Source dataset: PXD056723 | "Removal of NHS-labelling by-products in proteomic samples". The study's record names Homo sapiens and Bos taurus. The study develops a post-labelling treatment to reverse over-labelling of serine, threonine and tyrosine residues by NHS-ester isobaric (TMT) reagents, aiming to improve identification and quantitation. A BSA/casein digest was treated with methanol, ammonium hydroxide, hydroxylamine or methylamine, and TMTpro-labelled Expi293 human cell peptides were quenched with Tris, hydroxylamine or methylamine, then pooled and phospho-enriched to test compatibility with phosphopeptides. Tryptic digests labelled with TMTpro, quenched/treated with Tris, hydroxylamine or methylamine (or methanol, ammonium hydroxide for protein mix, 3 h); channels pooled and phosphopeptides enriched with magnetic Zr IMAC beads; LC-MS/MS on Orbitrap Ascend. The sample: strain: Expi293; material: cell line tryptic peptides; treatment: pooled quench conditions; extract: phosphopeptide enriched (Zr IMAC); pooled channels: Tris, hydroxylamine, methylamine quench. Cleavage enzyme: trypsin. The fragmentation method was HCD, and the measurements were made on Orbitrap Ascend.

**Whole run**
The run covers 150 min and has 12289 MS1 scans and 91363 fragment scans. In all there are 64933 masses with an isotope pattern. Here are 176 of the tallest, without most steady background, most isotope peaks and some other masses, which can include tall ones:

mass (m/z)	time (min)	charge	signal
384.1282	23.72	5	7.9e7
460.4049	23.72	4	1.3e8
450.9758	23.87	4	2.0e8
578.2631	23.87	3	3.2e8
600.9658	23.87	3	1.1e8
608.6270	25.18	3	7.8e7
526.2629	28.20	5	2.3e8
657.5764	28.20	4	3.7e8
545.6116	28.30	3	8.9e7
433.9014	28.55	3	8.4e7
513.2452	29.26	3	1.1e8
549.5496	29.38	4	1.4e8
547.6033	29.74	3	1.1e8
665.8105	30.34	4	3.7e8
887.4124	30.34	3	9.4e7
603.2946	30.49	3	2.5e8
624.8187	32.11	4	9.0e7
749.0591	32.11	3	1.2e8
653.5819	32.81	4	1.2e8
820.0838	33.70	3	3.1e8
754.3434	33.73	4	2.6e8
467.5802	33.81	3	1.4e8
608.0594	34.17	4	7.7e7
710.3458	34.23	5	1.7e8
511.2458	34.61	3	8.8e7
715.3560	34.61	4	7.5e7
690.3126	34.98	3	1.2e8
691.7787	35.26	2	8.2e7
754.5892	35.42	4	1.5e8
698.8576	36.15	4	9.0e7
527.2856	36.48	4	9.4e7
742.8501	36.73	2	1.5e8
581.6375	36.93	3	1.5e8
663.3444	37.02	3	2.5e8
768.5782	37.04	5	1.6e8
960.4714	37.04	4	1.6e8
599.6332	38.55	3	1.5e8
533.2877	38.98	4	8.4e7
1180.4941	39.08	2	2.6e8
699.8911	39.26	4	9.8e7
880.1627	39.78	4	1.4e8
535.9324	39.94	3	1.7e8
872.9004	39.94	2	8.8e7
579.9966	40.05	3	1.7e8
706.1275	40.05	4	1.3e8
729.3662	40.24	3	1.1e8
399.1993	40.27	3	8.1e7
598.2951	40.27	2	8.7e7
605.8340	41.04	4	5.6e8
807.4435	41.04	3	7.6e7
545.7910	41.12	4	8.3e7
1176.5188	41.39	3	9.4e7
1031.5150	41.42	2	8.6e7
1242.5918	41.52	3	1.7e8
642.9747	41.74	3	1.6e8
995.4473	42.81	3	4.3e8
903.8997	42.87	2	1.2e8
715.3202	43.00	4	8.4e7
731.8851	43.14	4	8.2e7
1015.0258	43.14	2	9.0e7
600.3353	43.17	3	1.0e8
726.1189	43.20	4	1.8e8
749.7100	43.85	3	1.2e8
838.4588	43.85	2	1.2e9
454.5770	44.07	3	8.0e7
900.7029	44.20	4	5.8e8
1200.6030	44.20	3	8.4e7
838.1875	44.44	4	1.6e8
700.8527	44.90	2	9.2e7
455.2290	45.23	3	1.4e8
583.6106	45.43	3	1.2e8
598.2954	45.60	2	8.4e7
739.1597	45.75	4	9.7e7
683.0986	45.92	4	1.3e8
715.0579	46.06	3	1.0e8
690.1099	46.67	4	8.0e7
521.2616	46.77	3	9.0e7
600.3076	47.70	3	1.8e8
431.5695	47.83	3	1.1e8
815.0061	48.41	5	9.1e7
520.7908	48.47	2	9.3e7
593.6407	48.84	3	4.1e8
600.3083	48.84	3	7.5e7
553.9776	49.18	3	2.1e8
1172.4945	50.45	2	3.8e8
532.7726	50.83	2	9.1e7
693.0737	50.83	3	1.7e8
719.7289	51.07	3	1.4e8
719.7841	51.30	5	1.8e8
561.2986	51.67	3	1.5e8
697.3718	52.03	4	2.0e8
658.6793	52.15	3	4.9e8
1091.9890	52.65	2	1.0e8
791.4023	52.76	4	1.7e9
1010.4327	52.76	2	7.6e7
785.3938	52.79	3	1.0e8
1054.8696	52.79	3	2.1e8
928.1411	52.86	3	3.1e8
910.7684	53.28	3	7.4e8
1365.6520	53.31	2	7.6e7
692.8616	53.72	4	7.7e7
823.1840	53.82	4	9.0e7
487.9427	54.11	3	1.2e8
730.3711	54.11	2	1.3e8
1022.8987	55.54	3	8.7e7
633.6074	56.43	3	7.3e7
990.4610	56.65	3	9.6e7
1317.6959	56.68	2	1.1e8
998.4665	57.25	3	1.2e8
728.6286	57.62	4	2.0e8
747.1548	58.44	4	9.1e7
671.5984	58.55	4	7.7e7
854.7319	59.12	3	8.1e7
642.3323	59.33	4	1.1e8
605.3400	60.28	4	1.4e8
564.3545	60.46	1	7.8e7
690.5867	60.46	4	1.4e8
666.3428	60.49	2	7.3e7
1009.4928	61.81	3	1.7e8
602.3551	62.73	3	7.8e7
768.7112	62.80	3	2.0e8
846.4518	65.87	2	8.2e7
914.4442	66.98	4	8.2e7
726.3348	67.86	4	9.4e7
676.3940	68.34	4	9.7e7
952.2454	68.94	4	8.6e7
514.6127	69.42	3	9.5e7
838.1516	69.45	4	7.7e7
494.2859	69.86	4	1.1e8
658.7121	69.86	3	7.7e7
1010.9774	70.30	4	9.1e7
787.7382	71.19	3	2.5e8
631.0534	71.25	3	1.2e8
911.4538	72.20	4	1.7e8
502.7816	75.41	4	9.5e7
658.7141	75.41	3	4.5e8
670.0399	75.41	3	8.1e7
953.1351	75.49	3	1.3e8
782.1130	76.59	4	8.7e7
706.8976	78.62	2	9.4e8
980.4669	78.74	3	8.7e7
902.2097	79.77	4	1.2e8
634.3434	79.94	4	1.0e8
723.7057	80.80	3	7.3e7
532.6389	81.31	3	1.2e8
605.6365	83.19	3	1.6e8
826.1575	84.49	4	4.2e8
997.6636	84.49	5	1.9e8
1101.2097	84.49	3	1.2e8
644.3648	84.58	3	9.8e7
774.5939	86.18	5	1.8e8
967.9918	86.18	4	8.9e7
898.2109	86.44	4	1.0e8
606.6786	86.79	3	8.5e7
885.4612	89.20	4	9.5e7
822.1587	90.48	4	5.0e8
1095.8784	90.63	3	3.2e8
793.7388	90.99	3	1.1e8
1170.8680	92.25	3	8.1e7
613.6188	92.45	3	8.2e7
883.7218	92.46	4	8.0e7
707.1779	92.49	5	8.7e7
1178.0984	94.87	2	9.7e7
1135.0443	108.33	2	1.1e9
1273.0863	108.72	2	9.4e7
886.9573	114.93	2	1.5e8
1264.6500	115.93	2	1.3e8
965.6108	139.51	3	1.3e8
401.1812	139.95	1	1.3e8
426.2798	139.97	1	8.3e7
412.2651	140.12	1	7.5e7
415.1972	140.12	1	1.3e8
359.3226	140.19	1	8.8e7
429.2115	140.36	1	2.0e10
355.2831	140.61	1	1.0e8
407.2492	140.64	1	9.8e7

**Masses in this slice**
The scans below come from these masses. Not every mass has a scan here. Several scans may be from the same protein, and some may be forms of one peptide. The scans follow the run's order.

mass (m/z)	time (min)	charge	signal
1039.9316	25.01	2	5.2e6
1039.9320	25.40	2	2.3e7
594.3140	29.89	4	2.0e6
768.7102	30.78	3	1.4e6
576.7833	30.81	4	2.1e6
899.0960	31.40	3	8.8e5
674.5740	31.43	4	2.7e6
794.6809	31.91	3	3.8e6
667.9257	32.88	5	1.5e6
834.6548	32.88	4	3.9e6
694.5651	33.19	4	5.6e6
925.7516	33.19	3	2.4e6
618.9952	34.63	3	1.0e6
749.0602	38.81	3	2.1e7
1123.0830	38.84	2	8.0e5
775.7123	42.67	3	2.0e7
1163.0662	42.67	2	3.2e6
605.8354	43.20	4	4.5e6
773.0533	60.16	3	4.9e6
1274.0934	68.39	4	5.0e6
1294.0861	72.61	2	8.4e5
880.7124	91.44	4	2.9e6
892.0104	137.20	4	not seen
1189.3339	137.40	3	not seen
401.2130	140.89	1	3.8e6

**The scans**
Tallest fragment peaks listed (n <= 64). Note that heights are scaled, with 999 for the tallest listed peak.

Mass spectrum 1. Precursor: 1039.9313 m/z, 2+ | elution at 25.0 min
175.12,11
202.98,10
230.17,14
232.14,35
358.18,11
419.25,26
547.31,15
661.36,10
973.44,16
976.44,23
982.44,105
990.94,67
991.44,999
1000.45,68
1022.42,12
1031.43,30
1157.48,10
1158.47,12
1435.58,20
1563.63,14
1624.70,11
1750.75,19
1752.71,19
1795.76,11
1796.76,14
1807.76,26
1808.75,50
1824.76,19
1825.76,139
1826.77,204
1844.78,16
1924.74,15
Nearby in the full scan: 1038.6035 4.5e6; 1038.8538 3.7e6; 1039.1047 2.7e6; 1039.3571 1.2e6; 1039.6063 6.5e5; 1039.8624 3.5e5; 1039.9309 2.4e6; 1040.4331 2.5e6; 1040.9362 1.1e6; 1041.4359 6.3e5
Annotation:
ion	m/z
y1 +R	175.12
y2 +G	232.14
b1 +(+304.21)-N	419.25
b2 +Q	547.31
b4 +GG	661.36
y4-H3PO4	358.18
y13-H3PO4	1157.48
prec-H3PO4^2	990.94
prec-NH3^2	1031.43
y13-H3PO4+i	1158.47
Best hit: (+304.21)-NQGGYGGSSSSSSYGS(+79.97)GR
How sure: low
Could also be: (+304.21)-NQGGYGGS(+79.97)SSSSSYGSGR (very low); (+304.21)-NQGGYGGSS(+79.97)SSSSYGSGR (very low); (+304.21)-NQGGYGGSSS(+79.97)SSSYGSGR (very low)

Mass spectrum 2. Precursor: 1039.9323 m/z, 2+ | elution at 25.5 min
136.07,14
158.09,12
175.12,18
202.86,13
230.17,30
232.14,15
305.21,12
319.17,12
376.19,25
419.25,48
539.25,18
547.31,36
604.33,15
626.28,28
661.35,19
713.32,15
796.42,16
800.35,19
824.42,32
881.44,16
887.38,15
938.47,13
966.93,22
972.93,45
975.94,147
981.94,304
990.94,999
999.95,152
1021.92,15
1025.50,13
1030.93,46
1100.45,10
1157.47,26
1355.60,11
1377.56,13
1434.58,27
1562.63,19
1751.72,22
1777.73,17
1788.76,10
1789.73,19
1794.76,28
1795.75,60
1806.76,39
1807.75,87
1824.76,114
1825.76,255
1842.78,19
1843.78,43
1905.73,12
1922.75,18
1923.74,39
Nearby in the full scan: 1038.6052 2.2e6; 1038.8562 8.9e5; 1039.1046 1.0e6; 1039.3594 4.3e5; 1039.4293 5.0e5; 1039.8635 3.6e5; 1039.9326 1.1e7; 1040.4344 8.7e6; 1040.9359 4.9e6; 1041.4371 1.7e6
Annotation:
ion	m/z
y1 +R	175.12
y2 +G	232.14
y3 +S	319.17
y4 +G	376.19
y5 +Y	539.25
y6 +S	626.28
y7 +S	713.32
y8 +S	800.35
y9 +S	887.38
b1 +(+304.21)-N	419.25
b2 +Q	547.31
b3 +G	604.33
b4 +G	661.35
b5 +Y	824.42
b6 +G	881.44
y1-NH3	158.09
y12-H3PO4	1100.45
y13-H3PO4	1157.47
y15-H3PO4	1377.56
y16-H3PO4	1434.58
y17-H3PO4	1562.63
b12-H3PO4	1355.60
b17-H3PO4	1806.76
a5	796.42
prec-H3PO4^2	990.94
prec-H2O^2	1030.93
Y immonium	136.07
cleaved tag	305.21
Best hit: (+304.21)-NQGGYGGSS(+79.97)SSSSYGSGR
How sure: medium
Could also be: (+304.21)-NQGGYGGS(+79.97)SSSSSYGSGR (very low)

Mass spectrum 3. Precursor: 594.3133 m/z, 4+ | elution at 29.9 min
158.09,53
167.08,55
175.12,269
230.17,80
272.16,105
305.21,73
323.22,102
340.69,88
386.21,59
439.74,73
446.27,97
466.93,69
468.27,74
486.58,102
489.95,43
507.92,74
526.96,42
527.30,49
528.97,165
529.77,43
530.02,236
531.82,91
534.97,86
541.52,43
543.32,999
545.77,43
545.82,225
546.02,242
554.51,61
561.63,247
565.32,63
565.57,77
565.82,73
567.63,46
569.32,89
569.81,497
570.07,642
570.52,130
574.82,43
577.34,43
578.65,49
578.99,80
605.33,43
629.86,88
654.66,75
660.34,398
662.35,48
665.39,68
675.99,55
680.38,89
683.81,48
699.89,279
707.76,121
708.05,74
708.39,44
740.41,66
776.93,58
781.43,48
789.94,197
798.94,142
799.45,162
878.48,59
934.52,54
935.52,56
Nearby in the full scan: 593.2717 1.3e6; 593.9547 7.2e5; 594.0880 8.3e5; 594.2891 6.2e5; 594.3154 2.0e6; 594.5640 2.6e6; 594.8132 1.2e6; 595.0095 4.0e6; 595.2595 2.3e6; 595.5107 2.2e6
Annotation:
ion	m/z
y1 +R	175.12
y4 +SAI	446.27
y5 +P	543.32
y5^2	272.16
y6 +H	680.38
y6^2	340.69
y7 +T	781.43
y8 +P	878.48
y8^2	439.74
b7^2	545.82
b9^2 +PA	629.86
b10^2 +A	665.39
y1-NH3	158.09
b11-H3PO4^2	699.89
b13-H3PO4^2	798.94
prec-H3PO4^4	569.81
cleaved tag	305.21
prec-H3PO4^4+i	570.07
b13-H3PO4^2+i	799.45
Best hit: (+304.21)-PIRPGQHPAAS(+79.97)PTHPSAIR
How sure: high

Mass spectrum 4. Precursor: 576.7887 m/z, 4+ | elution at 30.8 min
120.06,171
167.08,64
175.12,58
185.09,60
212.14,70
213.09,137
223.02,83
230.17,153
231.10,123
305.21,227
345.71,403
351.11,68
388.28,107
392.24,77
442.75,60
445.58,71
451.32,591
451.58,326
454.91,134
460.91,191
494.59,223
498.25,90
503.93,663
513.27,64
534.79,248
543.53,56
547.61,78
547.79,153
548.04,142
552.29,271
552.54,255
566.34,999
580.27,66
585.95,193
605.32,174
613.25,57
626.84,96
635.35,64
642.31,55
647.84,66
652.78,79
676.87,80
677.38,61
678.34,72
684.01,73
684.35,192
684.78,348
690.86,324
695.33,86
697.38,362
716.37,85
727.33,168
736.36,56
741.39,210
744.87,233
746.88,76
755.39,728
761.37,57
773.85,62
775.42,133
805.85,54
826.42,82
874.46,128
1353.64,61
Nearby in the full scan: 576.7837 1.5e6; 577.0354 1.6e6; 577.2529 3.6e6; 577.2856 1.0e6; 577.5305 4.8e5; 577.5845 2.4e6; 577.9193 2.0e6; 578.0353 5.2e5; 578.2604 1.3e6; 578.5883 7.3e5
Annotation:
ion	m/z
y1 +K(+304.21)	451.32
y2 +D	566.34
y3 +M	697.38
y4 +E	826.42
y8^2	647.84
y9^2 +H	716.37
y10^2 +G	744.87
b1 +(+304.21)-S	392.24
y10-NH3^2	736.36
b4-H3PO4	605.32
b6-H3PO4	775.42
b8-H3PO4^2	534.79
b10-H3PO4^2	626.84
b11-H3PO4^2	690.86
b12-H3PO4^2	755.39
prec-H3PO4^4	552.29
internal PS-H2O	167.08
internal PS	185.09
cleaved tag	305.21
prec-H3PO4^4+i	552.54
Best hit: (+304.21)-SS(+79.97)GSLGHRPSQEMDK(+304.21)
How sure: low
Could also be: (+304.21)-SSGS(+79.97)LGHRPSQEMDK(+304.21) (very low)

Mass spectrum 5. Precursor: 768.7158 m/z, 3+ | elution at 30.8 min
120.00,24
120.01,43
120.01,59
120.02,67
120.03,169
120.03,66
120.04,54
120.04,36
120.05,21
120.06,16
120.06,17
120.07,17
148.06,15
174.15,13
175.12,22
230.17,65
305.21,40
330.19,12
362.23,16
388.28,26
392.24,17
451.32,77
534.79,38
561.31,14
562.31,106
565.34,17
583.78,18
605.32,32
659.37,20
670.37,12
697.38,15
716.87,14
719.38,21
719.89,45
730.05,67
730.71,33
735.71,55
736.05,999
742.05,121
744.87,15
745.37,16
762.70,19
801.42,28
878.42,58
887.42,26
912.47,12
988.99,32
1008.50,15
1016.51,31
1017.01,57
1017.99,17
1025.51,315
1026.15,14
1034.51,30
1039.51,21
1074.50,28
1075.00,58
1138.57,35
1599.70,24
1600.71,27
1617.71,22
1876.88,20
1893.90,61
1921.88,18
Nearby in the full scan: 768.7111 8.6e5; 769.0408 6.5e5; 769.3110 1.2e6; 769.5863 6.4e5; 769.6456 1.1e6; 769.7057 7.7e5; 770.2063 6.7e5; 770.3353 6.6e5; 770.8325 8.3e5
Annotation:
ion	m/z
y1 +K(+304.21)	451.32
y3 +MD	697.38
y7	1138.57
y10^2 +GHR	744.87
y11^2 +L	801.42
b1 +(+304.21)-S	392.24
b8^2	583.78
b4-H3PO4	605.32
b7-H3PO4	912.47
b8-H3PO4^2	534.79
b14-H3PO4^2	878.42
prec-H3PO4^3	736.05
prec-H2O^3	762.70
cleaved tag	305.21
y10^2+i	745.37
Best hit: (+304.21)-SS(+79.97)GSLGHRPSQEMDK(+304.21)
How sure: low
Could also be: (+304.21)-SSGS(+79.97)LGHRPSQEMDK(+304.21) (low)

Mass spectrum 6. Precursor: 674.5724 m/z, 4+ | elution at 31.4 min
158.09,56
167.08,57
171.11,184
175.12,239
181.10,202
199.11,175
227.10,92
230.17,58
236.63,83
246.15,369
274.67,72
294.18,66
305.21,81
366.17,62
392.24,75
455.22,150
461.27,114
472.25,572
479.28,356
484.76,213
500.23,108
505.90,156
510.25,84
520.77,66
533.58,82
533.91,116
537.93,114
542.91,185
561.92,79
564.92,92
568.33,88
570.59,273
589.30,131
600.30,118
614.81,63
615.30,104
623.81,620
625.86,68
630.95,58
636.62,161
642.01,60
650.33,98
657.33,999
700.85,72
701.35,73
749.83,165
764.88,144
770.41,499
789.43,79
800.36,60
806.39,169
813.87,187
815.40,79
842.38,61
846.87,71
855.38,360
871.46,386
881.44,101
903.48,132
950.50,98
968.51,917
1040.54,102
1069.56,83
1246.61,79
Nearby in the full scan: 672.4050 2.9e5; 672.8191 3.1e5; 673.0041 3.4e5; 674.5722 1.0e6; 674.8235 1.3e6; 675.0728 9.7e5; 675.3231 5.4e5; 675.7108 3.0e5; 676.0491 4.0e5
Annotation:
ion	m/z
y1 +R	175.12
y2 +A	246.15
y4 +PE	472.25
y4^2	236.63
y5 +Q	600.30
y6 +G	657.33
y7 +L	770.41
y8 +T	871.46
y9 +P	968.51
y9^2	484.76
y10 +T	1069.56
b1 +(+304.21)-S	392.24
b2 +S	479.28
b5 +PVN	789.43
b6 +N	903.48
b7 +H	1040.54
b7^2	520.77
b8^2 +H	589.30
b11^2 +S(+79.97)PG	749.83
b11^3	500.23
b12^2 +Q	813.87
b12^3	542.91
y1-NH3	158.09
y4-NH3	455.22
y9-H2O	950.50
b2-H2O	461.27
b9-H3PO4	1246.61
b9-H3PO4^2	623.81
b11-H3PO4^2	700.85
b12-H3PO4^2	764.88
b13-H3PO4^2	815.40
b13-H2O^2	855.38
internal LG	171.11
internal TP-H2O	181.10
internal TP	199.11
internal PE	227.10
cleaved tag	305.21
b11-H3PO4^2+i	701.35
Best hit: (+304.21)-SSPVNNHHS(+79.97)PGQTPTLGQPEAR
How sure: high

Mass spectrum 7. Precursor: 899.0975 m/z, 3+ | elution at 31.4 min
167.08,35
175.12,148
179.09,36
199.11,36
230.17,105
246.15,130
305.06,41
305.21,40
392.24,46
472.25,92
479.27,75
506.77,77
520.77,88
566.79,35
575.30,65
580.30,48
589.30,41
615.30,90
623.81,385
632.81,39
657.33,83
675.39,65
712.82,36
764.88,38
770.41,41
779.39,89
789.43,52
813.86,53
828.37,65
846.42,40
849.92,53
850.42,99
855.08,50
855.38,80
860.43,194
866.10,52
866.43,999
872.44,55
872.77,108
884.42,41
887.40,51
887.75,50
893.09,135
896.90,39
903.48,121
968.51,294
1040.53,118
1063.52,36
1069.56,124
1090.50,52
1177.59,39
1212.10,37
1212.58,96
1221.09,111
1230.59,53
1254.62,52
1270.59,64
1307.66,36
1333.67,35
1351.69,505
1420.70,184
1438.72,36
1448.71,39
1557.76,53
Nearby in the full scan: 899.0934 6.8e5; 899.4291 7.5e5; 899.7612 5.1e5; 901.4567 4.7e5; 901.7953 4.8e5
Same neutral mass as scan 6, in a different charge state and at about the same time. Recurring here: scan 6's b12^2, y1, y2, y4, y6, y7, y9 and y10.
Annotation:
ion	m/z
y1 +R	175.12
y2 +A	246.15
y4 +PE	472.25
y6 +GQ	657.33
y7 +L	770.41
y9 +PT	968.51
y10 +T	1069.56
y13 +PGQ	1351.69
y15^2 +HS(+79.97)	828.37
y16^2 +H	896.90
b1 +(+304.21)-S	392.24
b2 +S	479.27
b4 +PV	675.39
b5 +N	789.43
b6 +N	903.48
b7 +H	1040.53
b7^2	520.77
b8 +H	1177.59
b8^2	589.30
b12^2	813.86
y13-H2O	1333.67
y14-H3PO4	1420.70
y15-H3PO4	1557.76
y15-H3PO4^2	779.39
b8-H2O^2	580.30
b9-H3PO4^2	623.81
b12-H3PO4^2	764.88
b13-H2O^2	855.38
b18-H3PO4^2	1063.52
b21-H3PO4^2	1212.10
prec-H3PO4^3	866.43
prec-H2O^3	893.09
internal TP	199.11
internal HS(+79.97)	305.06
cleaved tag	305.21
Best hit: (+304.21)-SSPVNNHHS(+79.97)PGQTPTLGQPEAR
How sure: high

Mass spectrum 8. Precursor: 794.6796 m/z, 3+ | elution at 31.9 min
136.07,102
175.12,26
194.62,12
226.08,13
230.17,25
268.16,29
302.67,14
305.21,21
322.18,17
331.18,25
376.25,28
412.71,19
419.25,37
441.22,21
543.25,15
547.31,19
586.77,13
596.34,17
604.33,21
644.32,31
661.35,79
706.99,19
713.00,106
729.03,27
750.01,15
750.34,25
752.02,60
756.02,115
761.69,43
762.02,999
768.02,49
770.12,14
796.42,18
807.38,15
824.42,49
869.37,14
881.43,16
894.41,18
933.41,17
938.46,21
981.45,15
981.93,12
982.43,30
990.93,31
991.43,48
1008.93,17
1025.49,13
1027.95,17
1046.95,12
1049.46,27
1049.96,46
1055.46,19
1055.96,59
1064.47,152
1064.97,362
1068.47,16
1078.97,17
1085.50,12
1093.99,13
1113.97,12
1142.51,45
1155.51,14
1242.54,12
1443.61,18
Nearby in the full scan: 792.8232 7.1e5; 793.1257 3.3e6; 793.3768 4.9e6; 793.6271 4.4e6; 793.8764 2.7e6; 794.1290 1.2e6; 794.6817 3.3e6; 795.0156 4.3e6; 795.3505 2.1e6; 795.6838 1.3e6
Annotation:
ion	m/z
y2 +RF	322.18
y4^2 +GR	268.16
b1 +(+304.21)-N	419.25
b2 +Q	547.31
b3 +G	604.33
b4 +G	661.35
b5 +Y	824.42
b6 +G	881.43
b7 +G	938.46
b8 +S	1025.49
y5-H3PO4^2	302.67
y6-H3PO4^2	331.18
y7-H3PO4^2	412.71
y10-H3PO4	1085.50
y10-H3PO4^2	543.25
y11-H3PO4^2	586.77
y18-H3PO4^2	869.37
y19-H3PO4^2	933.41
b4-NH3	644.32
b5-NH3	807.38
b13-NH3	1443.61
a5	796.42
prec-H3PO4^3	762.02
Y immonium	136.07
cleaved tag	305.21
Best hit: (+304.21)-NQGGYGGSSSSSSYGS(+79.97)GRRF
How sure: low
Could also be: (+304.21)-NQGGYGGSSSS(+79.97)SSYGSGRRF (very low); (+304.21)-NQGGYGGSSSSS(+79.97)SYGSGRRF (very low); (+304.21)-NQGGYGGSSSSSS(+79.97)YGSGRRF (very low)

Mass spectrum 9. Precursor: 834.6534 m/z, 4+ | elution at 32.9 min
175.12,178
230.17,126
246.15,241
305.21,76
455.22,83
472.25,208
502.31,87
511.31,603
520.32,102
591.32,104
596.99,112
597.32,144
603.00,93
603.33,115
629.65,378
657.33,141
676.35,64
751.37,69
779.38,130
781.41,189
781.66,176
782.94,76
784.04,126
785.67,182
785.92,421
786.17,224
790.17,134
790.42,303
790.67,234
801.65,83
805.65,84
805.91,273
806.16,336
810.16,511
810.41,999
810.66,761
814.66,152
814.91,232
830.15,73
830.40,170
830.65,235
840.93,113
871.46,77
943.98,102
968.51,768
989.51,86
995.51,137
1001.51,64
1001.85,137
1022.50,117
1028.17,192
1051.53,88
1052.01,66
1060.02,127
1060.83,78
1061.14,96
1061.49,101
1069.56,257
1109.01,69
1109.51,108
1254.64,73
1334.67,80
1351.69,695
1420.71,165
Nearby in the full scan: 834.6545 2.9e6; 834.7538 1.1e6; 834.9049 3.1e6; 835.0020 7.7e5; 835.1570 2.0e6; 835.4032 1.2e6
Compared with scan 7, this peptide measures about 640.31 Da heavier. Recurring here: that scan's y1, y2, y4, y6, y9, y10 and y13. Shifted by that mass, divided by the ion's charge: that scan's b7^2 to 840.93 (b9^2 here).
Annotation:
ion	m/z
y1 +R	175.12
y2 +A	246.15
y4 +PE	472.25
y6 +GQ	657.33
y8 +TL	871.46
y9 +P	968.51
y10 +T	1069.56
y12 +GQ	1254.64
y13 +P	1351.69
y13^2	676.35
y20^2	1109.01
b9^2	840.93
y4-NH3	455.22
y13-NH3	1334.67
y14-H3PO4	1420.71
y15-H3PO4^2	779.38
y20-H3PO4^2	1060.02
b4-H3PO4^2	511.31
b11-H3PO4^2	943.98
b13-NH3^2	1061.49
prec-H3PO4^4	810.16
prec-H2O^4	830.15
prec-NH3^4	830.40
cleaved tag	305.21
prec-H3PO4^4+i	810.41
prec-H3PO4^4+2i	810.66
prec-NH3^4+i	830.65
y20^2+i	1109.51
Best hit: (+304.21)-QK(+304.21)SS(+79.97)PVNNHHS(+79.97)PGQTPTLGQPEAR
How sure: fairly high
Could also be: (+304.21)-QK(+304.21)S(+79.97)SPVNNHHS(+79.97)PGQTPTLGQPEAR (very low)

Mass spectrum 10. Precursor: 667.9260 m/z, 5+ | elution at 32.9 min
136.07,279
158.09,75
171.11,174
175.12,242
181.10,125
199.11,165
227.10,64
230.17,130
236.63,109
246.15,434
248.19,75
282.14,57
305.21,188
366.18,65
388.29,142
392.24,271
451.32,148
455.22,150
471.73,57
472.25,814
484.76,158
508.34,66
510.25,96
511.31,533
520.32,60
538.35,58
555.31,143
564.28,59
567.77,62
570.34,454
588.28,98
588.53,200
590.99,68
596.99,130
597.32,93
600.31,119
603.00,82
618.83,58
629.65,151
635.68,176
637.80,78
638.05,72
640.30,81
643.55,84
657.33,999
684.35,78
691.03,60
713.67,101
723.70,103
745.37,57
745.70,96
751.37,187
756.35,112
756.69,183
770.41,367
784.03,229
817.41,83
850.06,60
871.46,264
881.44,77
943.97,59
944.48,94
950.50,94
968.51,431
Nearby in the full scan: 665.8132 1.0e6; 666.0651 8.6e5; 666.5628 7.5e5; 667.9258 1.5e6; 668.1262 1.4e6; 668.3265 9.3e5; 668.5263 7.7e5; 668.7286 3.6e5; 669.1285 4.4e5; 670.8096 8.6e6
Same neutral mass as scan 9, in a different charge state and at about the same time. Shared peaks include scan 9's y1, y2, y4, y6, y8 and y9.
Annotation:
ion	m/z
y1 +R	175.12
y2 +A	246.15
y4 +PE	472.25
y4^2	236.63
y5 +Q	600.31
y6 +G	657.33
y7 +L	770.41
y8 +T	871.46
y9 +P	968.51
y9^2	484.76
b13^3	713.67
b14^3 +Q	756.35
y1-NH3	158.09
y4-NH3	455.22
y6-NH3	640.30
y9-H2O	950.50
b4-H3PO4^2	511.31
b11-H3PO4^2	943.97
internal LG	171.11
internal TP-H2O	181.10
internal TP	199.11
internal PE	227.10
cleaved tag	305.21
b14^3+i	756.69
b11-H3PO4^2+i	944.48
Best hit: (+304.21)-QK(+304.21)SS(+79.97)PVNNHHS(+79.97)PGQTPTLGQPEAR
How sure: medium
Could also be: (+304.21)-QK(+304.21)S(+79.97)SPVNNHHS(+79.97)PGQTPTLGQPEAR (very low); (+304.21)-QK(+304.21)S(+79.97)S(+79.97)PVNNHHSPGQTPTLGQPEAR (very low); (+304.21)-QK(+304.21)SS(+79.97)PVNNHHSPGQT(+79.97)PTLGQPEAR (very low)

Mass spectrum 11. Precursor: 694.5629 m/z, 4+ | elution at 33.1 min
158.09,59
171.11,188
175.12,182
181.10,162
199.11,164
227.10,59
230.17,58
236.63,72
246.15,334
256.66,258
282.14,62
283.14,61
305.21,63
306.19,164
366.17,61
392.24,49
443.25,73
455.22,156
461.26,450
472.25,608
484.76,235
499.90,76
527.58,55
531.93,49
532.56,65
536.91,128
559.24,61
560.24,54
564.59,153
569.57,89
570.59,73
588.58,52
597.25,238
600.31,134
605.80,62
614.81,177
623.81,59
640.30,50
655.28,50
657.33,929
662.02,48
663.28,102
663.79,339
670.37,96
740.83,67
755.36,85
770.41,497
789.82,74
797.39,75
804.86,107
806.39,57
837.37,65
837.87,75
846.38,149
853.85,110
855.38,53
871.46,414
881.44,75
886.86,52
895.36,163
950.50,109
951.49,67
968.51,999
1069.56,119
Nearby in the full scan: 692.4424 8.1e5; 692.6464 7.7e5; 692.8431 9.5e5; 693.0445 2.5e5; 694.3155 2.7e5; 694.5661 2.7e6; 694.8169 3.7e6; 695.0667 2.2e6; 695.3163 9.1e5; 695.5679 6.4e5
Against scan 7, this peptide measures about 79.95 Da heavier. Shared peaks include scan 7's b1, y1, y2, y4, y6, y7, y9 and y10. Shifted by that mass, divided by the ion's charge: that scan's b12^2 to 853.85.
Annotation:
ion	m/z
y1 +R	175.12
y2 +A	246.15
y4 +PE	472.25
y4^2	236.63
y5 +Q	600.31
y6 +G	657.33
y7 +L	770.41
y8 +T	871.46
y9 +P	968.51
y9^2	484.76
y10 +T	1069.56
b1 +(+304.21)-S	392.24
b2 +S(+79.97)	559.24
b4 +PV	755.36
b11^2	789.82
b12^2 +Q	853.85
b12^3	569.57
y1-NH3	158.09
y4-NH3	455.22
y6-NH3	640.30
y9-H2O	950.50
y9-NH3	951.49
b2-H3PO4	461.26
b9-H3PO4^2	663.79
b11-H3PO4^2	740.83
b12-H3PO4^2	804.86
b13-H3PO4^2	855.38
b13-H2O^2	895.36
internal LG	171.11
internal TP-H2O	181.10
internal TP	199.11
internal PE	227.10
internal PGQ	283.14
cleaved tag	305.21
Best hit: (+304.21)-SS(+79.97)PVNNHHS(+79.97)PGQTPTLGQPEAR
How sure: high

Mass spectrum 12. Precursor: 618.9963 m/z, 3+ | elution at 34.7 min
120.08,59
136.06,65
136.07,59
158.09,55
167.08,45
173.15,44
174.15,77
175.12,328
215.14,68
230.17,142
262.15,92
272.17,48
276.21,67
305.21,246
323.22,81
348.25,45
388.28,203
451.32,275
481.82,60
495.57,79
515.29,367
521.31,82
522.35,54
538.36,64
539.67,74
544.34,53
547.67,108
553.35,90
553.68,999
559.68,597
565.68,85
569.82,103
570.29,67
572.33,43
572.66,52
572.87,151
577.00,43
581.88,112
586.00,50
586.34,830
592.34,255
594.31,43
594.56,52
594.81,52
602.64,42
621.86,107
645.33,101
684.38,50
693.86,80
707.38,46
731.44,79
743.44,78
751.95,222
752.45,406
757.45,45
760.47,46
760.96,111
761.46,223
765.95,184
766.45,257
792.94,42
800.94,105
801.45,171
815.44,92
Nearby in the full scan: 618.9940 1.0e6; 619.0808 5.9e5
Annotation: no assignments
Best hit: no peptide assigned

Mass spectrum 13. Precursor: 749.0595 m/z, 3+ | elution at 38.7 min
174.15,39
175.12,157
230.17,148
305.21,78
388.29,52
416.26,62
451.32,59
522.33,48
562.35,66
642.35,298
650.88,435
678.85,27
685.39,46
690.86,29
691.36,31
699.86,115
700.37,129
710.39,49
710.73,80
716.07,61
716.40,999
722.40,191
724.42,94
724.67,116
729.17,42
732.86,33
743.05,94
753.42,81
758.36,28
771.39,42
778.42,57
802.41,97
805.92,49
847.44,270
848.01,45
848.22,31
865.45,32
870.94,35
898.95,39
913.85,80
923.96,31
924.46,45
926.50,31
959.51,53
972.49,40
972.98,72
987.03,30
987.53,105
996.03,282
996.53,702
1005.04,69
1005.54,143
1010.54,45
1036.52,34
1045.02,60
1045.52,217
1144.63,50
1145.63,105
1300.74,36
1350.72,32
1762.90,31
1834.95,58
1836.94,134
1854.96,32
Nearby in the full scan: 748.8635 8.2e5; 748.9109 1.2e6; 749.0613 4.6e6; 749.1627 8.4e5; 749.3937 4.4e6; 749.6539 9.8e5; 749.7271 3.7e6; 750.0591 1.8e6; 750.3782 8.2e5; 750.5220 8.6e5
Annotation:
ion	m/z
y1 +R	175.12
y3 +QL	416.26
y5 +PE	642.35
y6 +E	771.39
y8 +PK(+304.21)	1300.74
y8^2	650.88
b2 +(+42.01)-SK(+304.21)	562.35
b4 +SE	778.42
b8^2	802.41
y9-H3PO4^2	685.39
b5-H3PO4	847.44
b8-H3PO4^2	753.42
prec-H3PO4^3	716.40
prec-H2O^3	743.05
cleaved tag	305.21
Best hit: (+42.01)-SK(+304.21)SES(+79.97)PK(+304.21)EPEQLR
How sure: high

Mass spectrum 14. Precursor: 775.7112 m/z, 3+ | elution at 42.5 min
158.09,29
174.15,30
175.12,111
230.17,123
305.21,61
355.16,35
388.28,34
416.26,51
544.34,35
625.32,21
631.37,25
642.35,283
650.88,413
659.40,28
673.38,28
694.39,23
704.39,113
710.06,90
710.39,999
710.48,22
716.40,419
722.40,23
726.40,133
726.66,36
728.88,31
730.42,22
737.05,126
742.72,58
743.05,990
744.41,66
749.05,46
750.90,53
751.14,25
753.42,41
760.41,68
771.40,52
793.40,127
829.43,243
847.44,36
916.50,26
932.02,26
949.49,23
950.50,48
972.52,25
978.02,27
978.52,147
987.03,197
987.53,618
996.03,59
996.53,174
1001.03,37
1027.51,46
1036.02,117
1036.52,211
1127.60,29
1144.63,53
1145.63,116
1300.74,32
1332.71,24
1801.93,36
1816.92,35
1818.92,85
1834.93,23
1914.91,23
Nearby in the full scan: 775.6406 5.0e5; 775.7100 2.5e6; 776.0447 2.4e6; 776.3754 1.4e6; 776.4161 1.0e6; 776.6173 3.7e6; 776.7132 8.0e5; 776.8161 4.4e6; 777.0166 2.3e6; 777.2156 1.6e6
Against scan 13, this peptide measures about 79.96 Da heavier. Shared peaks include that scan's y1, y3, y5, y6, y8 and y8^2.
Annotation:
ion	m/z
y1 +R	175.12
y3 +QL	416.26
y5 +PE	642.35
y6 +E	771.40
y8 +PK(+304.21)	1300.74
y8^2	650.88
y1-NH3	158.09
y5-NH3	625.32
b2-H3PO4	544.34
b3-H3PO4	631.37
b4-H3PO4	760.41
b7-H3PO4^2	728.88
b8-H3PO4^2	793.40
prec-H3PO4^3	743.05
internal PEQ	355.16
internal PK(+304.21)E	659.40
cleaved tag	305.21
Best hit: (+42.01)-S(+79.97)K(+304.21)SES(+79.97)PK(+304.21)EPEQLR
How sure: medium
Could also be: (+42.01)-SK(+304.21)S(+79.97)ES(+79.97)PK(+304.21)EPEQLR (very low)

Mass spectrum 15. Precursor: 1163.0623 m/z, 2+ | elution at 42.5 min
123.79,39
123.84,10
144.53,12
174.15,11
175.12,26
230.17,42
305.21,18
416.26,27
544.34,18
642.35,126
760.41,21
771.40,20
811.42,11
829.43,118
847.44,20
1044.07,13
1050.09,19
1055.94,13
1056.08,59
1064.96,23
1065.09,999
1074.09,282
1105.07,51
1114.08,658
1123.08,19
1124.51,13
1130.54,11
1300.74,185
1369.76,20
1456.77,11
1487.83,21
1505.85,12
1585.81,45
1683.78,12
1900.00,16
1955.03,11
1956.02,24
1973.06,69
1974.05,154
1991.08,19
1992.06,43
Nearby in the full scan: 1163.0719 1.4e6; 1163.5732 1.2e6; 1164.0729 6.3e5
Relative to scan 13, this peptide measures about 79.95 Da heavier. Shared peaks include that scan's y1, y3, y5, y6 and y8.
Annotation:
ion	m/z
y1 +R	175.12
y3 +QL	416.26
y5 +PE	642.35
y6 +E	771.40
y8 +PK(+304.21)	1300.74
b8	1683.78
y9-H3PO4	1369.76
b2-H3PO4	544.34
b4-H3PO4	760.41
b7-H3PO4	1456.77
b8-H3PO4	1585.81
prec-H3PO4^2	1114.08
cleaved tag	305.21
Best hit: (+42.01)-S(+79.97)K(+304.21)SES(+79.97)PK(+304.21)EPEQLR
How sure: medium
Could also be: (+42.01)-SK(+304.21)S(+79.97)ES(+79.97)PK(+304.21)EPEQLR (very low)

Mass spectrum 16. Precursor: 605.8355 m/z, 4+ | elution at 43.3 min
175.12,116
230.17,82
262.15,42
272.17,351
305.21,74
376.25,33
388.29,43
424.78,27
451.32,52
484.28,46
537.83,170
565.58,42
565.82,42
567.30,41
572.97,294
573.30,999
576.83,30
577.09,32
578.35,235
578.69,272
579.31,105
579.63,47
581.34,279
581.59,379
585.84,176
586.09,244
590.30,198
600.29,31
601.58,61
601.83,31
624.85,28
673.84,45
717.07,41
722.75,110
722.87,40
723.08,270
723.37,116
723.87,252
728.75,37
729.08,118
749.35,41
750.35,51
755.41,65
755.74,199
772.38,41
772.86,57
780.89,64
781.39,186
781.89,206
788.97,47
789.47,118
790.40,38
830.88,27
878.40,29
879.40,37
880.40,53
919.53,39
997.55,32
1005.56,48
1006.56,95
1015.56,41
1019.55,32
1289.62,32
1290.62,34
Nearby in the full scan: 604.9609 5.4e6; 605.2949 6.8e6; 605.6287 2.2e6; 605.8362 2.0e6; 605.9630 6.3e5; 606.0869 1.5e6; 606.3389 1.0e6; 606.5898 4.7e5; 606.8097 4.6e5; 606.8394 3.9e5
Annotation:
ion	m/z
y1 +K(+304.21)	451.32
y4^2 +QLR	424.78
y6^2 +PE	537.83
y9^3 +PK(+304.21)E	578.35
b6^2	673.84
b3-H3PO4	590.30
b6-H3PO4^2	624.85
prec-H3PO4^4	581.34
prec-NH3^4	601.58
cleaved tag	305.21
y9^3+i	578.69
prec-H3PO4^4+i	581.59
prec-NH3^4+i	601.83
Best hit: (+304.21)-SES(+79.97)PK(+304.21)EPEQLRK(+304.21)
How sure: medium
Could also be: (+304.21)-S(+79.97)ESPK(+304.21)EPEQLRK(+304.21) (very low)

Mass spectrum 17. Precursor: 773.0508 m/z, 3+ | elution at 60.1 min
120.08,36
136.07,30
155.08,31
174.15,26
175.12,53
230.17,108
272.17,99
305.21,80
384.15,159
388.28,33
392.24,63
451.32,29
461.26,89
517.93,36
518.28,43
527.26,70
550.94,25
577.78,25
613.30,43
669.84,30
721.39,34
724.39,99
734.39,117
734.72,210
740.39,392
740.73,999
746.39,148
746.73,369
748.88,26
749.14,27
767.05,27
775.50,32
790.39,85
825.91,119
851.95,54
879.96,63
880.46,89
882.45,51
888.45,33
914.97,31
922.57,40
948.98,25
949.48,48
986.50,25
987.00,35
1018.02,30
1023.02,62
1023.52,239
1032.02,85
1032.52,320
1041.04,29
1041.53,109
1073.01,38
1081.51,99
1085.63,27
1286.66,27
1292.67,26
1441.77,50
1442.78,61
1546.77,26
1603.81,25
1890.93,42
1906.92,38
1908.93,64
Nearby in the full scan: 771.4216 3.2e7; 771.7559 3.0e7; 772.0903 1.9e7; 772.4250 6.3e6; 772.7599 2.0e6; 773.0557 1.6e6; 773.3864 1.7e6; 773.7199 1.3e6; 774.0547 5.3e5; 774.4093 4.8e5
Annotation:
ion	m/z
y1 +R	175.12
y2 +P	272.17
y4 +AK(+304.21)	775.50
y5 +F	922.57
y6 +Y	1085.63
y11	1441.77
y11^2	721.39
y14^2 +GPY	879.96
b1 +(+304.21)-S	392.24
b2-H3PO4	461.26
b3-H3PO4	518.28
prec-H3PO4^3	740.39
prec-H2O^3	767.05
F immonium	120.08
Y immonium	136.07
cleaved tag	305.21
prec-H3PO4^3+i	740.73
y14^2+i	880.46
y11+i	1442.78
Best hit: (+304.21)-SS(+79.97)GPYGGGGQYFAK(+304.21)PR
How sure: fairly high

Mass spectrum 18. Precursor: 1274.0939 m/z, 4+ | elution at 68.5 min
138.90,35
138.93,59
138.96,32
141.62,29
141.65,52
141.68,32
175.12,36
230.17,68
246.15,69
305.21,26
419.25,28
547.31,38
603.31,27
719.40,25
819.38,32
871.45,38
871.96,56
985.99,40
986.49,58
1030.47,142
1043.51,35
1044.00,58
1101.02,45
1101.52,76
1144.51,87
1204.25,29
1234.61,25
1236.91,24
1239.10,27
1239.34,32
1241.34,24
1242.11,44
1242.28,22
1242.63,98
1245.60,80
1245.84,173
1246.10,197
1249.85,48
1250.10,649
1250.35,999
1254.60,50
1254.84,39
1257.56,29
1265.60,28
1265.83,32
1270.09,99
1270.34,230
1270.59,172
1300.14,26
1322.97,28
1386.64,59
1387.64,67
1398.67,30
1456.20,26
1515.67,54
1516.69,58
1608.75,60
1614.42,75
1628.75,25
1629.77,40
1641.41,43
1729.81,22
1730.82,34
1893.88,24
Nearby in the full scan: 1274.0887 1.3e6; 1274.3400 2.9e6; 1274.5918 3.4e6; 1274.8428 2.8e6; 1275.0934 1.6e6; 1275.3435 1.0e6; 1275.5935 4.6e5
Annotation:
ion	m/z
y1 +R	175.12
y2 +A	246.15
y5 +EVE	603.31
y7 +SE	819.38
y9 +PN	1030.47
y10 +N	1144.51
y12 +LE	1386.64
y13 +E	1515.67
y15 +TI	1729.81
b1 +(+304.21)-N	419.25
b2 +Q	547.31
b4 +AT	719.40
b11^2	871.45
b13^2 +ND	985.99
b14^2 +D	1043.51
b15^2 +D	1101.02
b29^3	1387.64
cleaved tag	305.21
b11^2+i	871.96
b13^2+i	986.49
b14^2+i	1044.00
b15^2+i	1101.52
y13+i	1516.69
y15+i	1730.82
Best hit: (+304.21)-NQATSATSEK(+304.21)DNDDDQS(+79.97)DK(+304.21)GTYTIELENPNSEEVEAR
How sure: medium
Could also be: (+304.21)-NQATSATSEK(+304.21)DNDDDQSDK(+304.21)GT(+79.97)YTIELENPNSEEVEAR (very low); (+304.21)-NQATSATSEK(+304.21)DNDDDQSDK(+304.21)GTY(+79.97)TIELENPNSEEVEAR (very low)

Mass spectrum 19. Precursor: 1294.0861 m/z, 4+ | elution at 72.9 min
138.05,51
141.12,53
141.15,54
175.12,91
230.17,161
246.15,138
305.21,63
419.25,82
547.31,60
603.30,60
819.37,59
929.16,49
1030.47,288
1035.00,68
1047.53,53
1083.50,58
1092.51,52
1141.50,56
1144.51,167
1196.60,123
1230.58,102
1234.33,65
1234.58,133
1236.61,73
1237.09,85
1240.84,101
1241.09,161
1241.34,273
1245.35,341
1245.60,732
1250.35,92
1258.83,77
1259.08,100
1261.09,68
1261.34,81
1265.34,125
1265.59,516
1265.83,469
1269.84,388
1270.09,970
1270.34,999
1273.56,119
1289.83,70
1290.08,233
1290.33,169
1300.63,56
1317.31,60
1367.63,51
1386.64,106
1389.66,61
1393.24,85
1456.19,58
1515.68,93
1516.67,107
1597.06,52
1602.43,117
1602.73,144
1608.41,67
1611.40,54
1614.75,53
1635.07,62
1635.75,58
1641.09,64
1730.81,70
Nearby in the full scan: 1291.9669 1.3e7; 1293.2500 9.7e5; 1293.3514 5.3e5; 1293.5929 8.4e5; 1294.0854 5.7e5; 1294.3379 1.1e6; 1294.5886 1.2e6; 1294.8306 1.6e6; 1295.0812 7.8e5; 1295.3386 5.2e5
Annotation:
ion	m/z
y1 +R	175.12
y2 +A	246.15
y5 +EVE	603.30
y7 +SE	819.37
y9 +PN	1030.47
y10 +N	1144.51
y11 +E	1273.56
y12 +L	1386.64
y13 +E	1515.68
b1 +(+304.21)-N	419.25
b2 +Q	547.31
b14^2	1083.50
b8-H3PO4	1047.53
prec-NH3^4	1289.83
cleaved tag	305.21
prec-NH3^4+i	1290.08
prec-NH3^4+2i	1290.33
y13+i	1516.67
Best hit: (+304.21)-NQATS(+79.97)ATSEK(+304.21)DNDDDQS(+79.97)DK(+304.21)GTYTIELENPNSEEVEAR
How sure: very low
Could also be: (+304.21)-NQAT(+79.97)SATSEK(+304.21)DNDDDQS(+79.97)DK(+304.21)GTYTIELENPNSEEVEAR (very low); (+304.21)-NQATS(+79.97)ATSEK(+304.21)DNDDDQSDK(+304.21)GTYT(+79.97)IELENPNSEEVEAR (very low); (+304.21)-NQATS(+79.97)ATSEK(+304.21)DNDDDQSDK(+304.21)GT(+79.97)YTIELENPNSEEVEAR (very low)

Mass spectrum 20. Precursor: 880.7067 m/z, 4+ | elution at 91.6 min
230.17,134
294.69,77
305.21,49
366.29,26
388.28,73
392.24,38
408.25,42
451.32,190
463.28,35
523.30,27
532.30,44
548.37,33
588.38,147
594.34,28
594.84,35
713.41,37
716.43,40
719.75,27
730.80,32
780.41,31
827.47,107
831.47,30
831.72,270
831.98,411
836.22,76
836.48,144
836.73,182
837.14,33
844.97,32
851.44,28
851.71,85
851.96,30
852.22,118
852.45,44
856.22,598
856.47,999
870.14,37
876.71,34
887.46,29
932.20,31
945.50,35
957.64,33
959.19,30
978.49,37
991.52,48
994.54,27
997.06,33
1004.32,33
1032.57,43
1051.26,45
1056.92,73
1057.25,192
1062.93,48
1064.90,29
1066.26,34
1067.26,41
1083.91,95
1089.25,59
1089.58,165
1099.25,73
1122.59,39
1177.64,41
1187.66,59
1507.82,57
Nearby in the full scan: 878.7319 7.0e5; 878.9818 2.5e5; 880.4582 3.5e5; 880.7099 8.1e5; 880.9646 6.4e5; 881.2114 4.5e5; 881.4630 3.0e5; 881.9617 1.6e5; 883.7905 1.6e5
Annotation:
ion	m/z
y1 +K(+304.21)	451.32
y2 +H	588.38
y2^2	294.69
y3 +Q	716.43
y4^2 +V	408.25
y6^2 +TE	523.30
y8 +AA	1187.66
y8^2	594.34
b1 +(+304.21)-S	392.24
b2 +A	463.28
b3-H3PO4	532.30
prec-H3PO4^4	856.22
cleaved tag	305.21
y8^2+i	594.84
prec-H3PO4^4+i	856.47
Best hit: (+304.21)-SAS(+79.97)AK(+304.21)S(+79.97)IDSK(+304.21)VADAATEVQHK(+304.21)
How sure: low
Could also be: (+304.21)-SAS(+79.97)AK(+304.21)SIDS(+79.97)K(+304.21)VADAATEVQHK(+304.21) (low); (+304.21)-SASAK(+304.21)S(+79.97)IDS(+79.97)K(+304.21)VADAATEVQHK(+304.21) (very low)

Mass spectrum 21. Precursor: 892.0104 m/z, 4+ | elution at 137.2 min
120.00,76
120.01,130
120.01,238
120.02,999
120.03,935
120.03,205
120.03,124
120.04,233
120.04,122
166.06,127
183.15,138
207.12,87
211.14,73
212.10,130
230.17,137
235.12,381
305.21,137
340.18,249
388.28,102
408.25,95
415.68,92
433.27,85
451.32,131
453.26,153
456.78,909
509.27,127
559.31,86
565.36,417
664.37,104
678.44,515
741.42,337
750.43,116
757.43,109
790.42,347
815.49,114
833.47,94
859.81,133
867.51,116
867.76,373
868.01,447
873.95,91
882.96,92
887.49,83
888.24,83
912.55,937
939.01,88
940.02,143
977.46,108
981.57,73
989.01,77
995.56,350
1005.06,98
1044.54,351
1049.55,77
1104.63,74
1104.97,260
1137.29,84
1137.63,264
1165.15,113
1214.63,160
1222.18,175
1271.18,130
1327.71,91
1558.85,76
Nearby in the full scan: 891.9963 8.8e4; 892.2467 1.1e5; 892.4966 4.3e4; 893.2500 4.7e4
Annotation:
ion	m/z
y1 +K(+304.21)	451.32
y2 +N	565.36
y3 +I	678.44
y4 +H	815.49
y4^2	408.25
y5 +P	912.55
y5^2	456.78
b1 +(+304.21)-Q	433.27
b8^2	790.42
b13^2	1044.54
b3-H3PO4	559.31
b7-H3PO4	1049.55
b8-H3PO4^2	741.42
b10-H3PO4^2	833.47
b10-NH3^2	873.95
b12-H3PO4^2	939.01
b13-H3PO4^2	995.56
b16-H3PO4^2	1165.15
prec-H3PO4^4	867.51
prec-H2O^4	887.49
internal PIE	340.18
internal IPIE	453.26
internal PSPNI	509.27
cleaved tag	305.21
prec-H3PO4^4+i	867.76
prec-H3PO4^4+2i	868.01
Best hit: (+304.21)-QGS(+79.97)FTIEK(+304.21)PSPNIPIELIPHINK(+304.21)
How sure: medium
Could also be: (+304.21)-QGSFT(+79.97)IEK(+304.21)PSPNIPIELIPHINK(+304.21) (very low)

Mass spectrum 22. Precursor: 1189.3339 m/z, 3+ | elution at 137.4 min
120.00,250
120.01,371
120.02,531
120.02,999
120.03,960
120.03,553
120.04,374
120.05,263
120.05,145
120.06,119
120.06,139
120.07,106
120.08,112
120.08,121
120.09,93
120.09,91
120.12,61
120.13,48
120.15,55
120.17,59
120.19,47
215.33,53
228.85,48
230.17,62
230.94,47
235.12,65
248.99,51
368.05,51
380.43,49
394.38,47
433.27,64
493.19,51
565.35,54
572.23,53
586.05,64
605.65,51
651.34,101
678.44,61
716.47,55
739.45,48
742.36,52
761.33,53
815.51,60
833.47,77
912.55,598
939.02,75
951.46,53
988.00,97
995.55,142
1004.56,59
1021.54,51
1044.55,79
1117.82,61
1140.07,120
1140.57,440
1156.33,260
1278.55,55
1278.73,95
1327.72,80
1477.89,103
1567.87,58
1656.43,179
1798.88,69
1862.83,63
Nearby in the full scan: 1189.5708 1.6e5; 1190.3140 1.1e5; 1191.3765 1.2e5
Annotation:
ion	m/z
y2 +NK(+304.21)	565.35
y3 +I	678.44
y4 +H	815.51
y5 +P	912.55
y10	1477.89
y10^2	739.45
b1 +(+304.21)-Q	433.27
b12^2	988.00
b13^2 +I	1044.55
b10-H3PO4^2	833.47
b12-H3PO4^2	939.02
b13-H3PO4^2	995.55
prec-H3PO4^3	1156.33
F immonium	120.08
Best hit: (+304.21)-QGS(+79.97)FTIEK(+304.21)PSPNIPIELIPHINK(+304.21) isolated at M+1
How sure: low
Could also be: (+304.21)-QGSFT(+79.97)IEK(+304.21)PSPNIPIELIPHINK(+304.21) isolated at M+1 (very low); (+304.21)-QGSFTIEK(+304.21)PS(+79.97)PNIPIELIPHINK(+304.21) isolated at M+1 (very low)

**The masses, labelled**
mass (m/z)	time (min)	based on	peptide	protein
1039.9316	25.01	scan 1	(+304.21)-NQGGYGGSSSSSSYGS(+79.97)GR (only a guess)	HNRNPA1 (or a close relative), if the peptide is right
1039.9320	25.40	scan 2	(+304.21)-NQGGYGGSS(+79.97)SSSSYGSGR (site uncertain)	HNRNPA1 (or a close relative)
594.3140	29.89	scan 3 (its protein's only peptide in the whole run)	(+304.21)-PIRPGQHPAAS(+79.97)PTHPSAIR	KIF5B (rests on one peptide)
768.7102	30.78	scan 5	(+304.21)-SS(+79.97)GSLGHRPSQEMDK(+304.21) (site uncertain)	CEP170
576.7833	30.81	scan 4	(+304.21)-SS(+79.97)GSLGHRPSQEMDK(+304.21) (site uncertain)	CEP170
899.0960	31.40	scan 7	(+304.21)-SSPVNNHHS(+79.97)PGQTPTLGQPEAR	CEP170 (or a close relative)
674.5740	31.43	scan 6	(+304.21)-SSPVNNHHS(+79.97)PGQTPTLGQPEAR	CEP170 (or a close relative)
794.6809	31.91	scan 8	(+304.21)-NQGGYGGSSSSSSYGS(+79.97)GRRF (site uncertain)	HNRNPA1 (or a close relative)
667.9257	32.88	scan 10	(+304.21)-QK(+304.21)SS(+79.97)PVNNHHS(+79.97)PGQTPTLGQPEAR (site uncertain)	CEP170 (or a close relative)
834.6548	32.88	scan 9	(+304.21)-QK(+304.21)SS(+79.97)PVNNHHS(+79.97)PGQTPTLGQPEAR (site uncertain)	CEP170 (or a close relative)
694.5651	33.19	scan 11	(+304.21)-SS(+79.97)PVNNHHS(+79.97)PGQTPTLGQPEAR	CEP170 (or a close relative)
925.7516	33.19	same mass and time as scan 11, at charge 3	(+304.21)-SS(+79.97)PVNNHHS(+79.97)PGQTPTLGQPEAR	CEP170 (or a close relative)
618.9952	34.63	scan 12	no label	-
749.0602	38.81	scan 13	(+42.01)-SK(+304.21)SES(+79.97)PK(+304.21)EPEQLR	HNRNPA1 (or a close relative)
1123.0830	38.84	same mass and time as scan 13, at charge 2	(+42.01)-SK(+304.21)SES(+79.97)PK(+304.21)EPEQLR	HNRNPA1 (or a close relative)
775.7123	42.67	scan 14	(+42.01)-S(+79.97)K(+304.21)SES(+79.97)PK(+304.21)EPEQLR (site uncertain)	HNRNPA1 (or a close relative)
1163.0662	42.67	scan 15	(+42.01)-S(+79.97)K(+304.21)SES(+79.97)PK(+304.21)EPEQLR (site uncertain)	HNRNPA1 (or a close relative)
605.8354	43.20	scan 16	(+304.21)-SES(+79.97)PK(+304.21)EPEQLRK(+304.21) (site uncertain)	HNRNPA1 (or a close relative)
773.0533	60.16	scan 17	(+304.21)-SS(+79.97)GPYGGGGQYFAK(+304.21)PR	HNRNPA1
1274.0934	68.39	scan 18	(+304.21)-NQATSATSEK(+304.21)DNDDDQS(+79.97)DK(+304.21)GTYTIELENPNSEEVEAR (site uncertain)	CEP170
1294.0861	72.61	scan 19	(+304.21)-NQATS(+79.97)ATSEK(+304.21)DNDDDQS(+79.97)DK(+304.21)GTYTIELENPNSEEVEAR (only a guess)	CEP170, if the peptide is right
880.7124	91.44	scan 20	(+304.21)-SAS(+79.97)AK(+304.21)S(+79.97)IDSK(+304.21)VADAATEVQHK(+304.21) (site uncertain)	CEP170
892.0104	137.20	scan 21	(+304.21)-QGS(+79.97)FTIEK(+304.21)PSPNIPIELIPHINK(+304.21) (site uncertain)	CEP170
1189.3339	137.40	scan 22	(+304.21)-QGS(+79.97)FTIEK(+304.21)PSPNIPIELIPHINK(+304.21) isolated at M+1 (site uncertain)	CEP170
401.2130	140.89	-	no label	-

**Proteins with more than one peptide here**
- Scans 2, 8, 13, 14, 15, 16 and 17: 5 peptides of Heterogeneous nuclear ribonucleoprotein A1 (HNRNPA1, P09651). These scans cover residues 2-15 and 337-372 of its 372 residues. 4 of the peptides could also come from a close relative. Scan 1 may belong here too.
- Scans 4, 5, 6, 7, 9, 10, 11, 18, 20, 21 and 22: 6 peptides of Centrosomal protein of 170 kDa (CEP170, Q5SW79). These scans cover residues 133-153, 463-477, 481-517, 836-858 and 1519-1542 of its 1584 residues. 2 of the peptides could also come from a close relative. Scan 19 may belong here too.